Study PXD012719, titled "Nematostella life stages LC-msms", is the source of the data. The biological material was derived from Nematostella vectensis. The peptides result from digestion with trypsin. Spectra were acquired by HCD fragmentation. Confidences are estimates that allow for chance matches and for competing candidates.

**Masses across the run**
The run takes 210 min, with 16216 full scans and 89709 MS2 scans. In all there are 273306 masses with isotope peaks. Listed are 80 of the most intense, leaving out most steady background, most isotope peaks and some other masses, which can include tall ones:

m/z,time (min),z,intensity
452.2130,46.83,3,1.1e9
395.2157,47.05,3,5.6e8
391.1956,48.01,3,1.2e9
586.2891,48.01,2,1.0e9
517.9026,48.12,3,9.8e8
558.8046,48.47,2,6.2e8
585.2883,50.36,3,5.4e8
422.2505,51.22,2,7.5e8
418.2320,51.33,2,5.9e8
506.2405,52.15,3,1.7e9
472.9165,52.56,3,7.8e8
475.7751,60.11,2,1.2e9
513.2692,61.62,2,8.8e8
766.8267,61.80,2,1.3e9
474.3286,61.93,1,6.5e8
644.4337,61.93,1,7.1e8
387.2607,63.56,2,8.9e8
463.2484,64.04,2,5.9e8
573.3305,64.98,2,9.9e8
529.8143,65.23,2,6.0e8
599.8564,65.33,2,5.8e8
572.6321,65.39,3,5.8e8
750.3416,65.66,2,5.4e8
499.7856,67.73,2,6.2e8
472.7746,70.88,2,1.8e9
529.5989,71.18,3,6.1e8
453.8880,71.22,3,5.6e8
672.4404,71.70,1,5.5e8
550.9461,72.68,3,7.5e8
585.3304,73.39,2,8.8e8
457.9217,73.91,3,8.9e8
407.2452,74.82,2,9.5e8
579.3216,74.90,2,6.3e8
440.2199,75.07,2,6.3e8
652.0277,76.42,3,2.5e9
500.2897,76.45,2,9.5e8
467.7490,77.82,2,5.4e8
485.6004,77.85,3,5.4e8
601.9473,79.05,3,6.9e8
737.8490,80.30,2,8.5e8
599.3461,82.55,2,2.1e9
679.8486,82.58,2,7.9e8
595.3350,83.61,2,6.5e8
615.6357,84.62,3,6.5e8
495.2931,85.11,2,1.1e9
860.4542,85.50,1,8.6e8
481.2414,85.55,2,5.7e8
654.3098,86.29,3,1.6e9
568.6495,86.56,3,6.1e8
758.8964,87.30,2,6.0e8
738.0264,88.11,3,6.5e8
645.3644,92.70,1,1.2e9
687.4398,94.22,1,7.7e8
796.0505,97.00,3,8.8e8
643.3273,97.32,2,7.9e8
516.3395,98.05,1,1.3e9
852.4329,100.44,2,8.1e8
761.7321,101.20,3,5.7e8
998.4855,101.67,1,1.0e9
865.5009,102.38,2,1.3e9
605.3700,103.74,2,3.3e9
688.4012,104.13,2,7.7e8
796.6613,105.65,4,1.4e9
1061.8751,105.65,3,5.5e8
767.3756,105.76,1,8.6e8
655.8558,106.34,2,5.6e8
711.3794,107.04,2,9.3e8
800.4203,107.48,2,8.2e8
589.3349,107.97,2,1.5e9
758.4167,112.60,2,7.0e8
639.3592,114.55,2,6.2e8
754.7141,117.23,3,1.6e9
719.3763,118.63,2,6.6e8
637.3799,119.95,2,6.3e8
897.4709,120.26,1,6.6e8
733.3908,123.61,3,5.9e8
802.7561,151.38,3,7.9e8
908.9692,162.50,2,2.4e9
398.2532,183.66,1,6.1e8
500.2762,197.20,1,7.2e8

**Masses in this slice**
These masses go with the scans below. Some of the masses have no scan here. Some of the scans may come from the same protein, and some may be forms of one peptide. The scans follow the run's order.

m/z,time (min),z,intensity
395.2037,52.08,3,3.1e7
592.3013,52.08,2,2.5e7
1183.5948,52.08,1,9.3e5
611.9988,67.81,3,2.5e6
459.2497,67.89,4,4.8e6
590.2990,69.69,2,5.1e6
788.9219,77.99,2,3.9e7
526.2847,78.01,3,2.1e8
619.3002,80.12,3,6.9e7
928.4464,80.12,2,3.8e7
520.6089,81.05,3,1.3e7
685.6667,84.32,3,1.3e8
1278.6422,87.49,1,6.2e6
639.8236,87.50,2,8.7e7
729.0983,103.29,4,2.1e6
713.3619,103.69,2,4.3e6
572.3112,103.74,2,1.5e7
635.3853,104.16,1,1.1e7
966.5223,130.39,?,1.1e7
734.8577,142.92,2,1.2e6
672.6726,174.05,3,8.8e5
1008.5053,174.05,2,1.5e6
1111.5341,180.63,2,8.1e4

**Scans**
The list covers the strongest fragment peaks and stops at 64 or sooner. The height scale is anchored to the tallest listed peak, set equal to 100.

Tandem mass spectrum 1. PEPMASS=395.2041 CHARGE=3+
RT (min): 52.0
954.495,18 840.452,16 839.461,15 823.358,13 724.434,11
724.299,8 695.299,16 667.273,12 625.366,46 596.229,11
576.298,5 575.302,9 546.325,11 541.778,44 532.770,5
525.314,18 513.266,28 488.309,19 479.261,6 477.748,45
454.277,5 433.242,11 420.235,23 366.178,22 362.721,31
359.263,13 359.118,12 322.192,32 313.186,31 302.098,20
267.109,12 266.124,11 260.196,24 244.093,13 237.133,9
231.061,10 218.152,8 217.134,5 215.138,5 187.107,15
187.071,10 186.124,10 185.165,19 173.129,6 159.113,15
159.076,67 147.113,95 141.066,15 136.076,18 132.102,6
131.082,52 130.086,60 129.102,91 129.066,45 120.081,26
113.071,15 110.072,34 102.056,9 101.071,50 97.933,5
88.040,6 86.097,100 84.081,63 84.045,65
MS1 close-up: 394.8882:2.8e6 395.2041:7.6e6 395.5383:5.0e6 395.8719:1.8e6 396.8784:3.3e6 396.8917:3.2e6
Peptide matches:
#1 TGADDVHEVLK (99%)
Peak assignments:
imm(L/I): 86.10
y1: 147.11
y1-H2O: 129.10
b2: 159.08
imm(E-H2O): 84.05
imm(K-NH3): 84.08
y1-NH3: 130.09
a2: 131.08
internal GA-CO: 101.07
y5: 625.37
y8++: 477.75
internal GA: 129.07
y10++: 541.78
imm(H): 110.07
y6++: 362.72
y5++: 313.19
y9++: 513.27
y2: 260.20
y7++: 420.24
internal VHE: 366.18
internal ADD: 302.10
y4: 488.31
y8: 954.50
b2-H2O: 141.07
y7: 839.46
y3: 359.26
internal GAD: 244.09
internal HE: 267.11
internal GADD: 359.12
y6: 724.43
internal AD: 187.07
internal DD: 231.06
imm(E): 102.06
internal VH: 237.13
imm(D): 88.04
internal HEVL: 479.26
y10-H2O++: 532.77

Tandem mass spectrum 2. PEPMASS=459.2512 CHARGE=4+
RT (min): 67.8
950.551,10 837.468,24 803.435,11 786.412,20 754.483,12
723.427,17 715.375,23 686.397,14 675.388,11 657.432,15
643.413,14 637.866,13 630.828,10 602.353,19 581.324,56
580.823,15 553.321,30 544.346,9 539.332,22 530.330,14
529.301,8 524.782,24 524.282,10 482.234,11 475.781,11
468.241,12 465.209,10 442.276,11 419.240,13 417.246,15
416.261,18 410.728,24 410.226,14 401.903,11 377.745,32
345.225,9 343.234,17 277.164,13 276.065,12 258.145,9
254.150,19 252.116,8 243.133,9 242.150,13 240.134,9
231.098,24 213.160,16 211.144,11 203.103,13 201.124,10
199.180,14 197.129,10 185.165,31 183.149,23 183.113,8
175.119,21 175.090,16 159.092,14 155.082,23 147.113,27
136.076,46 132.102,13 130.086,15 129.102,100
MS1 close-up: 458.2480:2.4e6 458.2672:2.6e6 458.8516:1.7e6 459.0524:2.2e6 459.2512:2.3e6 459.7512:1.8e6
Peptide matches:
#1 EKQNMPGVINGIHALGR (99%)
Peak assignments:
y5: 553.32
y8-NH3++: 410.73
y8: 837.47
y1: 175.12
y12++: 602.35
internal PGV: 254.15
y4: 416.26
y7: 723.43
y8++: 419.24
y5++: 277.16
internal ALG: 242.15
y9++: 475.78
b4-H2O: 482.23
y12+++: 401.90
y9: 950.55
b2-H2O: 240.13
y3: 345.23
b2: 258.15

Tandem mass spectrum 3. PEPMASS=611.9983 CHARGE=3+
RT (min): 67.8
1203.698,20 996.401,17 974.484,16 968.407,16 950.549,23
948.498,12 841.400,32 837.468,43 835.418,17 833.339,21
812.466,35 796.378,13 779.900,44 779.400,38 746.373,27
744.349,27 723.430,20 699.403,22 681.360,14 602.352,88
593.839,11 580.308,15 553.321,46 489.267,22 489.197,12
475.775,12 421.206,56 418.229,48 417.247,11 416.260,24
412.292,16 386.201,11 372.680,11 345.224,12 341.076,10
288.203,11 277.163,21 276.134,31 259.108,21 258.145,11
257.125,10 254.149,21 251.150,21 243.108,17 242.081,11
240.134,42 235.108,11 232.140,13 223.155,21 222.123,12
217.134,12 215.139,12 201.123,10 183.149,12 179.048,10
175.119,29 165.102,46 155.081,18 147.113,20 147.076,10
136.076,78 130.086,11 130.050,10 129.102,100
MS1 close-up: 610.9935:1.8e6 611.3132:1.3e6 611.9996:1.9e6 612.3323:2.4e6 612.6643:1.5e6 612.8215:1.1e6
The same neutral mass as scan 2, at another charge and at about the same time. Shared peaks include that scan's y4, y5, y5++, y7, y8, y9, y9++ and y12++.
Peptide matches:
#1 EKQNMPGVINGIHALGR (99%)
Peak assignments:
y12++: 602.35
y5: 553.32
y8: 837.47
b2-H2O: 240.13
y1: 175.12
y4: 416.26
y9: 950.55
y5++: 277.16
internal PGV: 254.15
y12: 1203.70
y7: 723.43
y2: 232.14
y9++: 475.78
y3: 345.22
b3: 386.20
b2: 258.15
y12-NH3++: 593.84

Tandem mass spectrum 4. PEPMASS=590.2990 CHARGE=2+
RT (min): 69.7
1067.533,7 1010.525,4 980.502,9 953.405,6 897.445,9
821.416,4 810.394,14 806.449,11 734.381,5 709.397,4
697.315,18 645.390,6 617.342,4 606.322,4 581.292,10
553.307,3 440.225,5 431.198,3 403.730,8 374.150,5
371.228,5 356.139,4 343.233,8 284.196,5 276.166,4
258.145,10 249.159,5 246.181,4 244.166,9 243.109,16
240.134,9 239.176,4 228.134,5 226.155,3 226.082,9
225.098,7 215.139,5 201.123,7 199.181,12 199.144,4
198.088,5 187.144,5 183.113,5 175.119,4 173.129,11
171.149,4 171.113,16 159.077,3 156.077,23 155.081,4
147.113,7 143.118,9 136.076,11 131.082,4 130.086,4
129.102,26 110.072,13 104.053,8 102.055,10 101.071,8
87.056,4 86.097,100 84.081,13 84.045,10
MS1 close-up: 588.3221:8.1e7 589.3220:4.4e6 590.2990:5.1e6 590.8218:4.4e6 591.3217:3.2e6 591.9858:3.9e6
Peptide matches:
#1 QNMPGVINGIH (99%)
Peak assignments:
imm(L/I): 86.10
y1: 156.08
b2: 243.11
internal GI: 171.11
imm(H): 110.07
y8: 806.45
imm(Q-NH3): 84.05
prec-H2O++: 581.29
internal GI-CO: 143.12
b2-NH3: 226.08
y8++: 403.73
a1: 101.07
imm(M): 104.05
b2-H2O: 225.10
y4: 440.23
internal IN: 228.13
b3: 374.15
y7: 709.40
imm(N): 87.06
internal PG: 155.08
b3-H2O: 356.14
y5: 553.31

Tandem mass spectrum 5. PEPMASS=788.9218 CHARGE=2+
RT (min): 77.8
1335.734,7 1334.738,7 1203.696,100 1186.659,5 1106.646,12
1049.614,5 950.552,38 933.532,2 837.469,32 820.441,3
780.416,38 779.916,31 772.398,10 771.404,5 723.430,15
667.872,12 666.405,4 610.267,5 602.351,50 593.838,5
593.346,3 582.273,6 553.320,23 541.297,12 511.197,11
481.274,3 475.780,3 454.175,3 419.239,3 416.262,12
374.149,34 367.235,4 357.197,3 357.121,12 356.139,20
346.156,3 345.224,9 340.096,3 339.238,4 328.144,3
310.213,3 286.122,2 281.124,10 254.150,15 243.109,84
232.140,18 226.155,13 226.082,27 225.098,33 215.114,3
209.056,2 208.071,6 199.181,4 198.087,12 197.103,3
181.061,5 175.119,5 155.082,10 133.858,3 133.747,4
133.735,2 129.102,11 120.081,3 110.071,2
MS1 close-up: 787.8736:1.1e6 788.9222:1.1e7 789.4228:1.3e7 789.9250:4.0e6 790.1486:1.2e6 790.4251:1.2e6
Against scan 3, this peptide measures about 257.14 Da lighter. Recurring here: that scan's y4, y5, y7, y8, y9, y9++, y12 and y12++.
Peptide matches:
#1 QNMPGVINGIHALGR (99%)
Peak assignments:
y12: 1203.70
b2: 243.11
y12++: 602.35
y9: 950.55
prec-NH3++: 780.42
b3: 374.15
b2-H2O: 225.10
y8: 837.47
prec-H2O++: 779.92
b2-NH3: 226.08
y5: 553.32
b3-H2O: 356.14
y2: 232.14
internal PGV: 254.15
y7: 723.43
y11: 1106.65
y4: 416.26
b3-NH3: 357.12
y13++: 667.87
b5-NH3: 511.20
internal PG: 155.08
y3: 345.22
y13 isotope: 1335.73
y13: 1334.74
y12-NH3++: 593.84
y1: 175.12
y12-NH3: 1186.66
b6-NH3: 610.27
y10: 1049.61
internal PGVI: 367.24
y6: 666.41
a2: 215.11
a3: 346.16
y8-NH3: 820.44
y9++: 475.78
internal PGVIN: 481.27
y8++: 419.24
b4-NH3: 454.18
y9-NH3: 933.53
internal MPG: 286.12
imm(H): 110.07

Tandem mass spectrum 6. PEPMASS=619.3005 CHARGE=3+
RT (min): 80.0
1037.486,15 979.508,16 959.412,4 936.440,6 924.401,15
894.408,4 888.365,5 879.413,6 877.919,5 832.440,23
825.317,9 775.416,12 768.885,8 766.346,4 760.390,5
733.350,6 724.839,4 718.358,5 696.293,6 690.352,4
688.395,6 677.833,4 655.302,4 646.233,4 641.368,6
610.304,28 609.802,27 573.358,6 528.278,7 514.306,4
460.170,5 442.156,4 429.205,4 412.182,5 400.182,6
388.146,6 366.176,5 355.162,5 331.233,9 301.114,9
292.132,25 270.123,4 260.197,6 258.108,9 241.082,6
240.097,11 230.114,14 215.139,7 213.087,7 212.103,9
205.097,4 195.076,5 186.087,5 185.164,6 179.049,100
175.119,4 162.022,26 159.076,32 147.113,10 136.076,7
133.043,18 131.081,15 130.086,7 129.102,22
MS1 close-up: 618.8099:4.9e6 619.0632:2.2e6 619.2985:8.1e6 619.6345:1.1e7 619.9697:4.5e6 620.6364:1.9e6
Peptide matches:
#1 TGADDVHEVLKDGQVLC(+57.02) (99%)
Peak assignments:
y1: 179.05
b2: 159.08
y2: 292.13
imm(C(cam)): 133.04
b10: 1037.49
a2: 131.08
b9: 924.40
b3: 230.11
b3-H2O: 212.10
internal DGQ: 301.11
b7: 696.29
internal DGQV: 400.18
b14++: 733.35
b5: 460.17
y16++: 877.92
internal VHE: 366.18
y12-NH3++: 690.35
b14-NH3++: 724.84
b5-H2O: 442.16

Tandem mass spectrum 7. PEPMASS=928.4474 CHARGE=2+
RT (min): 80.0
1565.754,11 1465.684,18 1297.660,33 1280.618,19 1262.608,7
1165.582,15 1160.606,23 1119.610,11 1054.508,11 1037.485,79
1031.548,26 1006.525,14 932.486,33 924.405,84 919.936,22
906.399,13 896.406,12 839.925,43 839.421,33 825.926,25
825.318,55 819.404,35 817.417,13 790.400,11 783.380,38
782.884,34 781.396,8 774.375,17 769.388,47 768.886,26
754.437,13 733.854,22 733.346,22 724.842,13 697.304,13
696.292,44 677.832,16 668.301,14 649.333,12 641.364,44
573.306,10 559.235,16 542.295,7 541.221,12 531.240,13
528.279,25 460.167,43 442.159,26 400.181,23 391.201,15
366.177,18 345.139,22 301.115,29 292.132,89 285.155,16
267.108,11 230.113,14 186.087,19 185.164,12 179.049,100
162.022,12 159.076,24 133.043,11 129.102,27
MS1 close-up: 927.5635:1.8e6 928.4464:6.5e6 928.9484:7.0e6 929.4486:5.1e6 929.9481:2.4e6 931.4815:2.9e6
Same neutral mass as scan 6, at another charge and at about the same time. Recurring here: that scan's b3, b5, b7, b9, b10, b14++, y1 and y2.
Peptide matches:
#1 TGADDVHEVLKDGQVLC(+57.02) (99%)
Peak assignments:
y1: 179.05
y2: 292.13
b9: 924.41
b10: 1037.49
b7: 696.29
b5: 460.17
b16++ isotope: 839.93
b15++ isotope: 783.38
y7: 819.40
b15++: 782.88
b16++: 839.42
y11: 1297.66
y8: 932.49
internal DGQ: 301.12
y9: 1031.55
b5-H2O: 442.16
b2: 159.08
y10: 1160.61
internal DGQV: 400.18
b14++ isotope: 733.85
prec-NH3++: 919.94
b4: 345.14
b14++: 733.35
internal GQ: 186.09
b12: 1280.62
internal VHE: 366.18
b14: 1465.68
b15-NH3++: 774.38
internal GQV: 285.16
b6: 559.24
b11: 1165.58
y3: 391.20
a7: 668.30
b3: 230.11
a6: 531.24
b14-NH3++: 724.84
b9-H2O: 906.40
b6-H2O: 541.22
y11++: 649.33
a9: 896.41
imm(C(cam)): 133.04
internal HE: 267.11
b12-H2O: 1262.61

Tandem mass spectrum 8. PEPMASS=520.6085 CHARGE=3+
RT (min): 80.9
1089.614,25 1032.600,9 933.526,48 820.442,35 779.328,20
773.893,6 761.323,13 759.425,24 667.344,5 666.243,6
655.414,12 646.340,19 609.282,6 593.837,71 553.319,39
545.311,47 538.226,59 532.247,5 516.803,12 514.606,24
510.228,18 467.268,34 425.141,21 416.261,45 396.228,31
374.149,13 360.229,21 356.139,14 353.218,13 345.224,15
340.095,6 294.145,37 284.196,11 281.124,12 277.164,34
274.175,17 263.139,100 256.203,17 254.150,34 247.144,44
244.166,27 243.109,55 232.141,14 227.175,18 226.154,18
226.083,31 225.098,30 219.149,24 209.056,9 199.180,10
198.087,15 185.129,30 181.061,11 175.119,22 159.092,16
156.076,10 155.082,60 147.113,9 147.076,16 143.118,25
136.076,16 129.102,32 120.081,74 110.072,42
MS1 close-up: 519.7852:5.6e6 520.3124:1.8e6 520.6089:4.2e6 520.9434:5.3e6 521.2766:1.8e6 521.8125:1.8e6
Against scan 5, this peptide measures about 17.03 Da lighter. Shared peaks include that scan's b2, b3, y1, y2, y3, y4 and y5. Moved by the same mass, divided by the ion's charge: scan 5's y8 to 820.44, y9 to 933.53, y9++ to 467.27, y10 to 1032.60, y11 to 1089.61.
Peptide matches:
#1 QNMPGVIN(-17.03)GIHALGR (70%)
Peak assignments:
y12++: 593.84
internal PG: 155.08
b2: 243.11
y9: 933.53
y11++: 545.31
y4: 416.26
imm(H): 110.07
y5: 553.32
y8: 820.44
internal PGV: 254.15
y5++: 277.16
y9++: 467.27
y12+++: 396.23
b2-NH3: 226.08
internal AL: 185.13
b2-H2O: 225.10
y11: 1089.61
prec-H2O+++: 514.61
y1: 175.12
y3: 345.22
b3-H2O: 356.14
y2: 232.14
b3: 374.15
y10++: 516.80
y10: 1032.60
b6-H2O: 609.28

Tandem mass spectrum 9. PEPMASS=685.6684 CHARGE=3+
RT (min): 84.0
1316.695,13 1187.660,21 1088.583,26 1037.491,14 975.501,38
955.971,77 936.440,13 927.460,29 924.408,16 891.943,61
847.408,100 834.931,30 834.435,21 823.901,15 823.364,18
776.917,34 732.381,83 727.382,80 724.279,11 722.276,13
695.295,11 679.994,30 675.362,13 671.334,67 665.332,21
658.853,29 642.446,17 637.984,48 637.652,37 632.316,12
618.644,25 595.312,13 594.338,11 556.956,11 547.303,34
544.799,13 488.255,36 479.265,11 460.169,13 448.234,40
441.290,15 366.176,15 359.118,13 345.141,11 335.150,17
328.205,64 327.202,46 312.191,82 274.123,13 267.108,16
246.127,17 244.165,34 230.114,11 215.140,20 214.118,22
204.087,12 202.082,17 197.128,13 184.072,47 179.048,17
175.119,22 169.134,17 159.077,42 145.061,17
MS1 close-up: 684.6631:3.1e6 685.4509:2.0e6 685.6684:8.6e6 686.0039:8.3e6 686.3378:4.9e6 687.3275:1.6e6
Peptide matches:
#1 (+43.01)-TGADDVHEVLKDGQVLC(+57.02)R (85%)
Peak assignments:
y7: 847.41
y6: 732.38
y12++: 727.38
y17++: 955.97
y15++: 891.94
y17+++ isotope: 637.98
b2-H2O: 184.07
y3: 448.23
y8: 975.50
y17+++: 637.65
y8++: 488.26
y13++: 776.92
y4: 547.30
y14++ isotope: 834.93
prec-NH3+++: 679.99
y11++: 658.85
y16++: 927.46
y9: 1088.58
y16+++: 618.64
y1: 175.12
y14++: 834.44
y10: 1187.66
internal LC(+57.02)-CO: 246.13
y2: 335.15
b1: 145.06
b2: 202.08
internal HE: 267.11
internal VHE: 366.18
y9++: 544.80
internal GADD: 359.12
internal LC(+57.02): 274.12
y5: 675.36
y11: 1316.70
y10++: 594.34

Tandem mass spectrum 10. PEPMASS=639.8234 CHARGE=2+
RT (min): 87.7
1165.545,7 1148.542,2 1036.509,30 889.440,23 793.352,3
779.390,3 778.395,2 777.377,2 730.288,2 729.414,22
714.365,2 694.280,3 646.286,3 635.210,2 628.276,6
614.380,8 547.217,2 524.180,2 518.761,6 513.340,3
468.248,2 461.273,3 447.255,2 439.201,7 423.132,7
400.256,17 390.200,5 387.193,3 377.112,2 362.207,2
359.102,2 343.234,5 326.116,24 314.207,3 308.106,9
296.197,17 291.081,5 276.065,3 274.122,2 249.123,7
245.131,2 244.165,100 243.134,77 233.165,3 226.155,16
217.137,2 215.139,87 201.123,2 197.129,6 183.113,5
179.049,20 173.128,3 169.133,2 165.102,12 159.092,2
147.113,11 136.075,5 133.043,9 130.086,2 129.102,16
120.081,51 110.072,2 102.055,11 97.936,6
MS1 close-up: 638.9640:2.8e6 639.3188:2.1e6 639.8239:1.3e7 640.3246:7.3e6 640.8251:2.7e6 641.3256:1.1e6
Peptide matches:
#1 LEFC(+57.02)DTIGVPK (99%)
Peak assignments:
y2: 244.17
a2: 215.14
b2: 243.13
imm(F): 120.08
y9: 1036.51
y8: 889.44
y7: 729.41
y4: 400.26
y2-H2O: 226.16
y1-H2O: 129.10
imm(E): 102.06
y1: 147.11
internal FC(+57.02): 308.11
imm(C(cam)): 133.04
y6: 614.38
y10: 1165.55
internal FC(+57.02)D: 423.13
y9++: 518.76
internal VP: 197.13
b3: 390.20
y3: 343.23
y5: 513.34
internal C(+57.02)D: 276.07
internal C(+57.02)DT-H2O: 359.10
internal FC(+57.02)DT: 524.18
y1-NH3: 130.09
a3: 362.21
internal VP-CO: 169.13
internal C(+57.02)DT: 377.11
y10-NH3: 1148.54

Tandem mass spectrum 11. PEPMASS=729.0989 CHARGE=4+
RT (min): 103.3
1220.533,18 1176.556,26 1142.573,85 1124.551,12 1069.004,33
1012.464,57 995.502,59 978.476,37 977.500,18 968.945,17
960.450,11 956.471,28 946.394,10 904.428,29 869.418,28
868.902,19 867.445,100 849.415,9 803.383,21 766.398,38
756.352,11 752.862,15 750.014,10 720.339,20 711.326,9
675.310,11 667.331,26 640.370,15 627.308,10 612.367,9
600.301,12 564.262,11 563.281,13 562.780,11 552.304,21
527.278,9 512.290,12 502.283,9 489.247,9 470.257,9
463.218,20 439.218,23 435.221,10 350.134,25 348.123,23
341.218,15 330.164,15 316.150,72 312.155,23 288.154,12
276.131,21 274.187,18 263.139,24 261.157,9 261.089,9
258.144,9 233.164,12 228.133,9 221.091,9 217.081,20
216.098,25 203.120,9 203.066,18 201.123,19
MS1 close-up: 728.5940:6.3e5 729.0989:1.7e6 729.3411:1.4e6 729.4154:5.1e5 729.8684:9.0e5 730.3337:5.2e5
Peptide matches:
#1 FLEFC(+57.02)DTIGVPKTDM(+15.99)FQTVDLYEK isolated at M+1 (65%)
#2 FLEFC(+57.02)DTIGVP(+15.99)KTDMFQTVDLYEK isolated at M+1 (25%)
Same sequence; the site is what is uncertain.
Peak assignments (top candidate):
y7: 867.45
y9: 1142.57
internal TVD: 316.15
y8: 995.50
y6: 766.40
y8-NH3: 978.48
y5: 667.33
internal DTI-H2O: 312.16
y3: 439.22
y4: 552.30
b14-H2O++: 803.38
y8-H2O: 977.50
internal DTI: 330.16
y9-NH3++: 563.28
a2: 233.16
y9-H2O++: 562.78
b2: 261.16
y8-H2O++: 489.25
y2-H2O: 258.14

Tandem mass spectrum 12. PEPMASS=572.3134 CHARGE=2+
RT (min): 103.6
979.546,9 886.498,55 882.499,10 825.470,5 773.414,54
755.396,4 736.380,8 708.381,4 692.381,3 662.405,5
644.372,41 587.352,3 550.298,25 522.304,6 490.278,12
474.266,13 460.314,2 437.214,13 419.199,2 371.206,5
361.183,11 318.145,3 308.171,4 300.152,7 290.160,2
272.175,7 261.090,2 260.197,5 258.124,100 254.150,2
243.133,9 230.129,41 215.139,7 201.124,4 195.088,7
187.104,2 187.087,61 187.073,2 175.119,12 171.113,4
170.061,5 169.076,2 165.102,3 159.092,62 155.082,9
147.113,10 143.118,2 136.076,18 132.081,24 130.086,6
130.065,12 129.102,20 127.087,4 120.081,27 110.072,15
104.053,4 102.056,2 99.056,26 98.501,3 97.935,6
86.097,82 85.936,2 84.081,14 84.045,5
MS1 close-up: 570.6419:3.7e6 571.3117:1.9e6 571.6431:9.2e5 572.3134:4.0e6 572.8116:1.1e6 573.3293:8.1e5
Peptide matches:
#1 AWIEGILGER (99%)
Peak assignments:
b2: 258.12
imm(L/I): 86.10
imm(W): 159.09
y8: 886.50
y7: 773.41
a2: 230.13
y6: 644.37
y4: 474.27
y1: 175.12
y3: 361.18
internal IE: 243.13
internal IE-CO: 215.14
b3: 371.21
imm(E-H2O): 84.05
internal GI: 171.11
y5: 587.35
imm(E): 102.06
internal GI-CO: 143.12

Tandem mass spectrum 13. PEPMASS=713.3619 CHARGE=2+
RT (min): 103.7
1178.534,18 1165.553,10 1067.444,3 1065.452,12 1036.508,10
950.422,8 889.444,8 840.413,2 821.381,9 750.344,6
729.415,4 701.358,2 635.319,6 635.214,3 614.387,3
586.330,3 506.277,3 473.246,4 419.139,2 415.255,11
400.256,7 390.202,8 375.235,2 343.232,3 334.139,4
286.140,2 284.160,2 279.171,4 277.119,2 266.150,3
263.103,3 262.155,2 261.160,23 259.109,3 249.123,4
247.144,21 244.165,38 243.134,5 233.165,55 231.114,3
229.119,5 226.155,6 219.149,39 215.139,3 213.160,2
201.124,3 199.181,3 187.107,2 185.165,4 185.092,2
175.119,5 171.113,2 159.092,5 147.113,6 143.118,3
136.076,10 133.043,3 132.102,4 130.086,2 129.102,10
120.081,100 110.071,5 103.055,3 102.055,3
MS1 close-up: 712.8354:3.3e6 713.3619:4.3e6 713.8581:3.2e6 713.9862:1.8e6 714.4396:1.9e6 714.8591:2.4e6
Against scan 10, this peptide measures about 147.08 Da heavier. The peaks in common include that scan's y2, y3, y4, y6, y7, y8, y9 and y10. Moved by the same mass: that scan's b2 to 390.20 (b3 here).
Peptide matches:
#1 FLEFC(+57.02)DTIGVPK (90%)
Peak assignments:
imm(F): 120.08
a2: 233.17
y2: 244.17
b2: 261.16
y10: 1165.55
y9: 1036.51
y1-H2O: 129.10
b3: 390.20
y8: 889.44
y4: 400.26
y1: 147.11
y2-H2O: 226.16
internal LE: 243.13
internal EF-CO: 249.12
y7: 729.42
imm(C(cam)): 133.04
y6: 614.39
imm(E): 102.06
y3: 343.23
internal IG-CO: 143.12
internal TI: 215.14
internal EF-H2O: 259.11
y1-NH3: 130.09
internal EF: 277.12
internal IG: 171.11

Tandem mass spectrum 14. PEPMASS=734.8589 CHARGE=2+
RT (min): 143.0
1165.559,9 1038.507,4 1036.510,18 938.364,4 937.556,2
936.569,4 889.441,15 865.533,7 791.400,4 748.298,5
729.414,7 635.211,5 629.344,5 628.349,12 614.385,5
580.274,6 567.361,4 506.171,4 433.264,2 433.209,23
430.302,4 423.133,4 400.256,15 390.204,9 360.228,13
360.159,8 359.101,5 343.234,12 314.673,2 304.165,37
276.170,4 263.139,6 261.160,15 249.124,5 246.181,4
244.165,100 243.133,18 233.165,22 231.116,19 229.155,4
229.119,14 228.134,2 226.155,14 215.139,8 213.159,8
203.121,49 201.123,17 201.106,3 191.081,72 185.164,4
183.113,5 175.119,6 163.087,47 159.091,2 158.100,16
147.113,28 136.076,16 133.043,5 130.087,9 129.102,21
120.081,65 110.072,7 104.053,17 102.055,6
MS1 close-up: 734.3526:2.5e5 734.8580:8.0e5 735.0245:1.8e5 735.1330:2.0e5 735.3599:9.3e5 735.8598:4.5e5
Relative to scan 13, this peptide measures about 42.99 Da heavier. Shared peaks include scan 13's y2, y3, y4, y6, y7, y8, y9 and y10.
Peptide matches:
#1 (+43.01)-FLEFC(+57.02)DTIGVPK (90%)
Peak assignments:
y2: 244.17
b1: 191.08
imm(F): 120.08
a1: 163.09
b2: 304.17
y1: 147.11
b3: 433.21
y1-H2O: 129.10
internal LE: 243.13
y9: 1036.51
y4: 400.26
y8: 889.44
y2-H2O: 226.16
y3: 343.23
internal LEF: 390.20
y1-NH3: 130.09
y10: 1165.56
internal TI: 215.14
y7: 729.41
b4: 580.27
imm(E): 102.06
y6: 614.39
imm(C(cam)): 133.04
a2: 276.17
b7-H2O: 938.36
internal FC(+57.02)D: 423.13

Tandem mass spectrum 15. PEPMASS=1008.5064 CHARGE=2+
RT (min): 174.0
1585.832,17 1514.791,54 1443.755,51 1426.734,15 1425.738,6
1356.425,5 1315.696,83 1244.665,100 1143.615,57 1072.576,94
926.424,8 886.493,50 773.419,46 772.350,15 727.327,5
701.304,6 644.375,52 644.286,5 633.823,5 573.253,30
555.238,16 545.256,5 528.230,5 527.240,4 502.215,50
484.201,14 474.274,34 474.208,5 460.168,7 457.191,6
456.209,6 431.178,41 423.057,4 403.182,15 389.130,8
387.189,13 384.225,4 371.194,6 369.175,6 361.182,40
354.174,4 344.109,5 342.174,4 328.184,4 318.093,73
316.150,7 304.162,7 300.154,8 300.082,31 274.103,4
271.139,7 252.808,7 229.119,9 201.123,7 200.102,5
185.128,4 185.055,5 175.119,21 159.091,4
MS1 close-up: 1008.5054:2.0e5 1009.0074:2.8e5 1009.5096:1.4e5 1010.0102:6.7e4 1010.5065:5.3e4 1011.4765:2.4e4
Against scan 12, the neutral mass is about 872.39 Da heavier. Recurring here: that scan's y1, y3, y4, y6, y7 and y8.
Peptide matches:
#1 DSDLAAQATAWIEGILGER (99%)
Peak assignments:
y11: 1244.67
y9: 1072.58
y12: 1315.70
b3: 318.09
y10: 1143.62
y14: 1514.79
y6: 644.38
y13: 1443.76
b5: 502.22
y8: 886.49
y7: 773.42
b4: 431.18
y3: 361.18
y4: 474.27
b3-H2O: 300.08
b6: 573.25
y1: 175.12
y15: 1585.83
b6-H2O: 555.24
b8: 772.35
a4: 403.18
y13-NH3: 1426.73
b5-H2O: 484.20
internal SDLA: 387.19
internal DL: 229.12
internal DLA: 300.15
b10-H2O: 926.42
internal DL-CO: 201.12
y2: 304.16
internal SDL: 316.15
internal AAQ: 271.14
internal DLAA: 371.19
y13-H2O: 1425.74
b7: 701.30
internal AQ: 200.10
b2-H2O: 185.06
a6: 545.26
internal LA: 185.13
internal LAAQ: 384.23
imm(W): 159.09

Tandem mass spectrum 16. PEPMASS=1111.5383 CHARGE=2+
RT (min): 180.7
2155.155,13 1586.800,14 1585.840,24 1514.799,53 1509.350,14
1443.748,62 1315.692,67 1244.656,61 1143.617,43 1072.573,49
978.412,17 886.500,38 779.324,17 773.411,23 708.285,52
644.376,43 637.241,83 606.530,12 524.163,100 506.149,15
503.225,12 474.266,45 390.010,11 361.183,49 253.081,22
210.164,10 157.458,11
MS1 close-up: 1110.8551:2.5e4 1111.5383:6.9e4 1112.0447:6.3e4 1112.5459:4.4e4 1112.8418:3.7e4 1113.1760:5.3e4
Relative to scan 15, the neutral mass is about 206.06 Da heavier. The peaks in common include that scan's y8, y9, y10, y11, y12, y13, y14 and y15. Moved by the same mass: scan 15's b3 to 524.16 (b4 here), b4 to 637.24 (b5 here), b5 to 708.29 (b6 here), b6 to 779.32 (b7 here), b8 to 978.41 (b9 here).
Peptide matches:
#1 (+43.01)-YDSDLAAQATAWIEGILGER (90%)
Peak assignments:
b4: 524.16
b5: 637.24
y12: 1315.69
y13: 1443.75
y11: 1244.66
y14: 1514.80
b6: 708.29
y9: 1072.57
y3: 361.18
y4: 474.27
y10: 1143.62
y6: 644.38
y8: 886.50
y15: 1585.84
y7: 773.41
b9: 978.41
b7: 779.32
b4-H2O: 506.15

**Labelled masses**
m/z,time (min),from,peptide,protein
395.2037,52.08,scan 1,TGADDVHEVLK,Transgelin (A7RPC0)
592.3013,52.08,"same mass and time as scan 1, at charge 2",TGADDVHEVLK,Transgelin (A7RPC0)
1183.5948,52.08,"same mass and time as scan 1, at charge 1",TGADDVHEVLK,Transgelin (A7RPC0)
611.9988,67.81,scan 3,EKQNMPGVINGIHALGR,Transgelin (A7RPC0)
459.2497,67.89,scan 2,EKQNMPGVINGIHALGR,Transgelin (A7RPC0)
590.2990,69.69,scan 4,QNMPGVINGIH,Transgelin (A7RPC0)
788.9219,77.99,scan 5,QNMPGVINGIHALGR,Transgelin (A7RPC0)
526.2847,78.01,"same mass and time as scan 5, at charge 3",QNMPGVINGIHALGR,Transgelin (A7RPC0)
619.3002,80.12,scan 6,TGADDVHEVLKDGQVLC(+57.02),Transgelin (A7RPC0)
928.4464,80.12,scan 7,TGADDVHEVLKDGQVLC(+57.02),Transgelin (A7RPC0)
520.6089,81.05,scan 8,QNMPGVIN(-17.03)GIHALGR (uncertain),"Transgelin (A7RPC0), if the peptide is right"
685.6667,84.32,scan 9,(+43.01)-TGADDVHEVLKDGQVLC(+57.02)R,Transgelin (A7RPC0)
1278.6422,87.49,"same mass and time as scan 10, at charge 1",LEFC(+57.02)DTIGVPK,Transgelin (A7RPC0)
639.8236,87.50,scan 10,LEFC(+57.02)DTIGVPK,Transgelin (A7RPC0)
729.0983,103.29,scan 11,FLEFC(+57.02)DTIGVPKTDM(+15.99)FQTVDLYEK isolated at M+1 (site uncertain),Transgelin (A7RPC0)
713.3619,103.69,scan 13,FLEFC(+57.02)DTIGVPK,Transgelin (A7RPC0)
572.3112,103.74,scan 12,AWIEGILGER,Transgelin (A7RPC0)
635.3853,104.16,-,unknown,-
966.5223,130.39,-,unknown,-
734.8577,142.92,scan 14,(+43.01)-FLEFC(+57.02)DTIGVPK,Transgelin (A7RPC0)
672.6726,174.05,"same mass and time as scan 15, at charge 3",DSDLAAQATAWIEGILGER,Transgelin (A7RPC0)
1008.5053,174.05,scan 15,DSDLAAQATAWIEGILGER,Transgelin (A7RPC0)
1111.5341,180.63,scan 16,(+43.01)-YDSDLAAQATAWIEGILGER,Transgelin (A7RPC0)

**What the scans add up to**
- Scans 1, 2, 3, 4, 5, 6, 7, 9, 10, 11, 12, 13, 14, 15 and 16: 12 peptides of Transgelin (NEMVEDRAFT_v1g161196, A7RPC0). These scans cover residues 22-41, 47-64 and 91-129 of its 195 residues. Scan 8 may belong here too.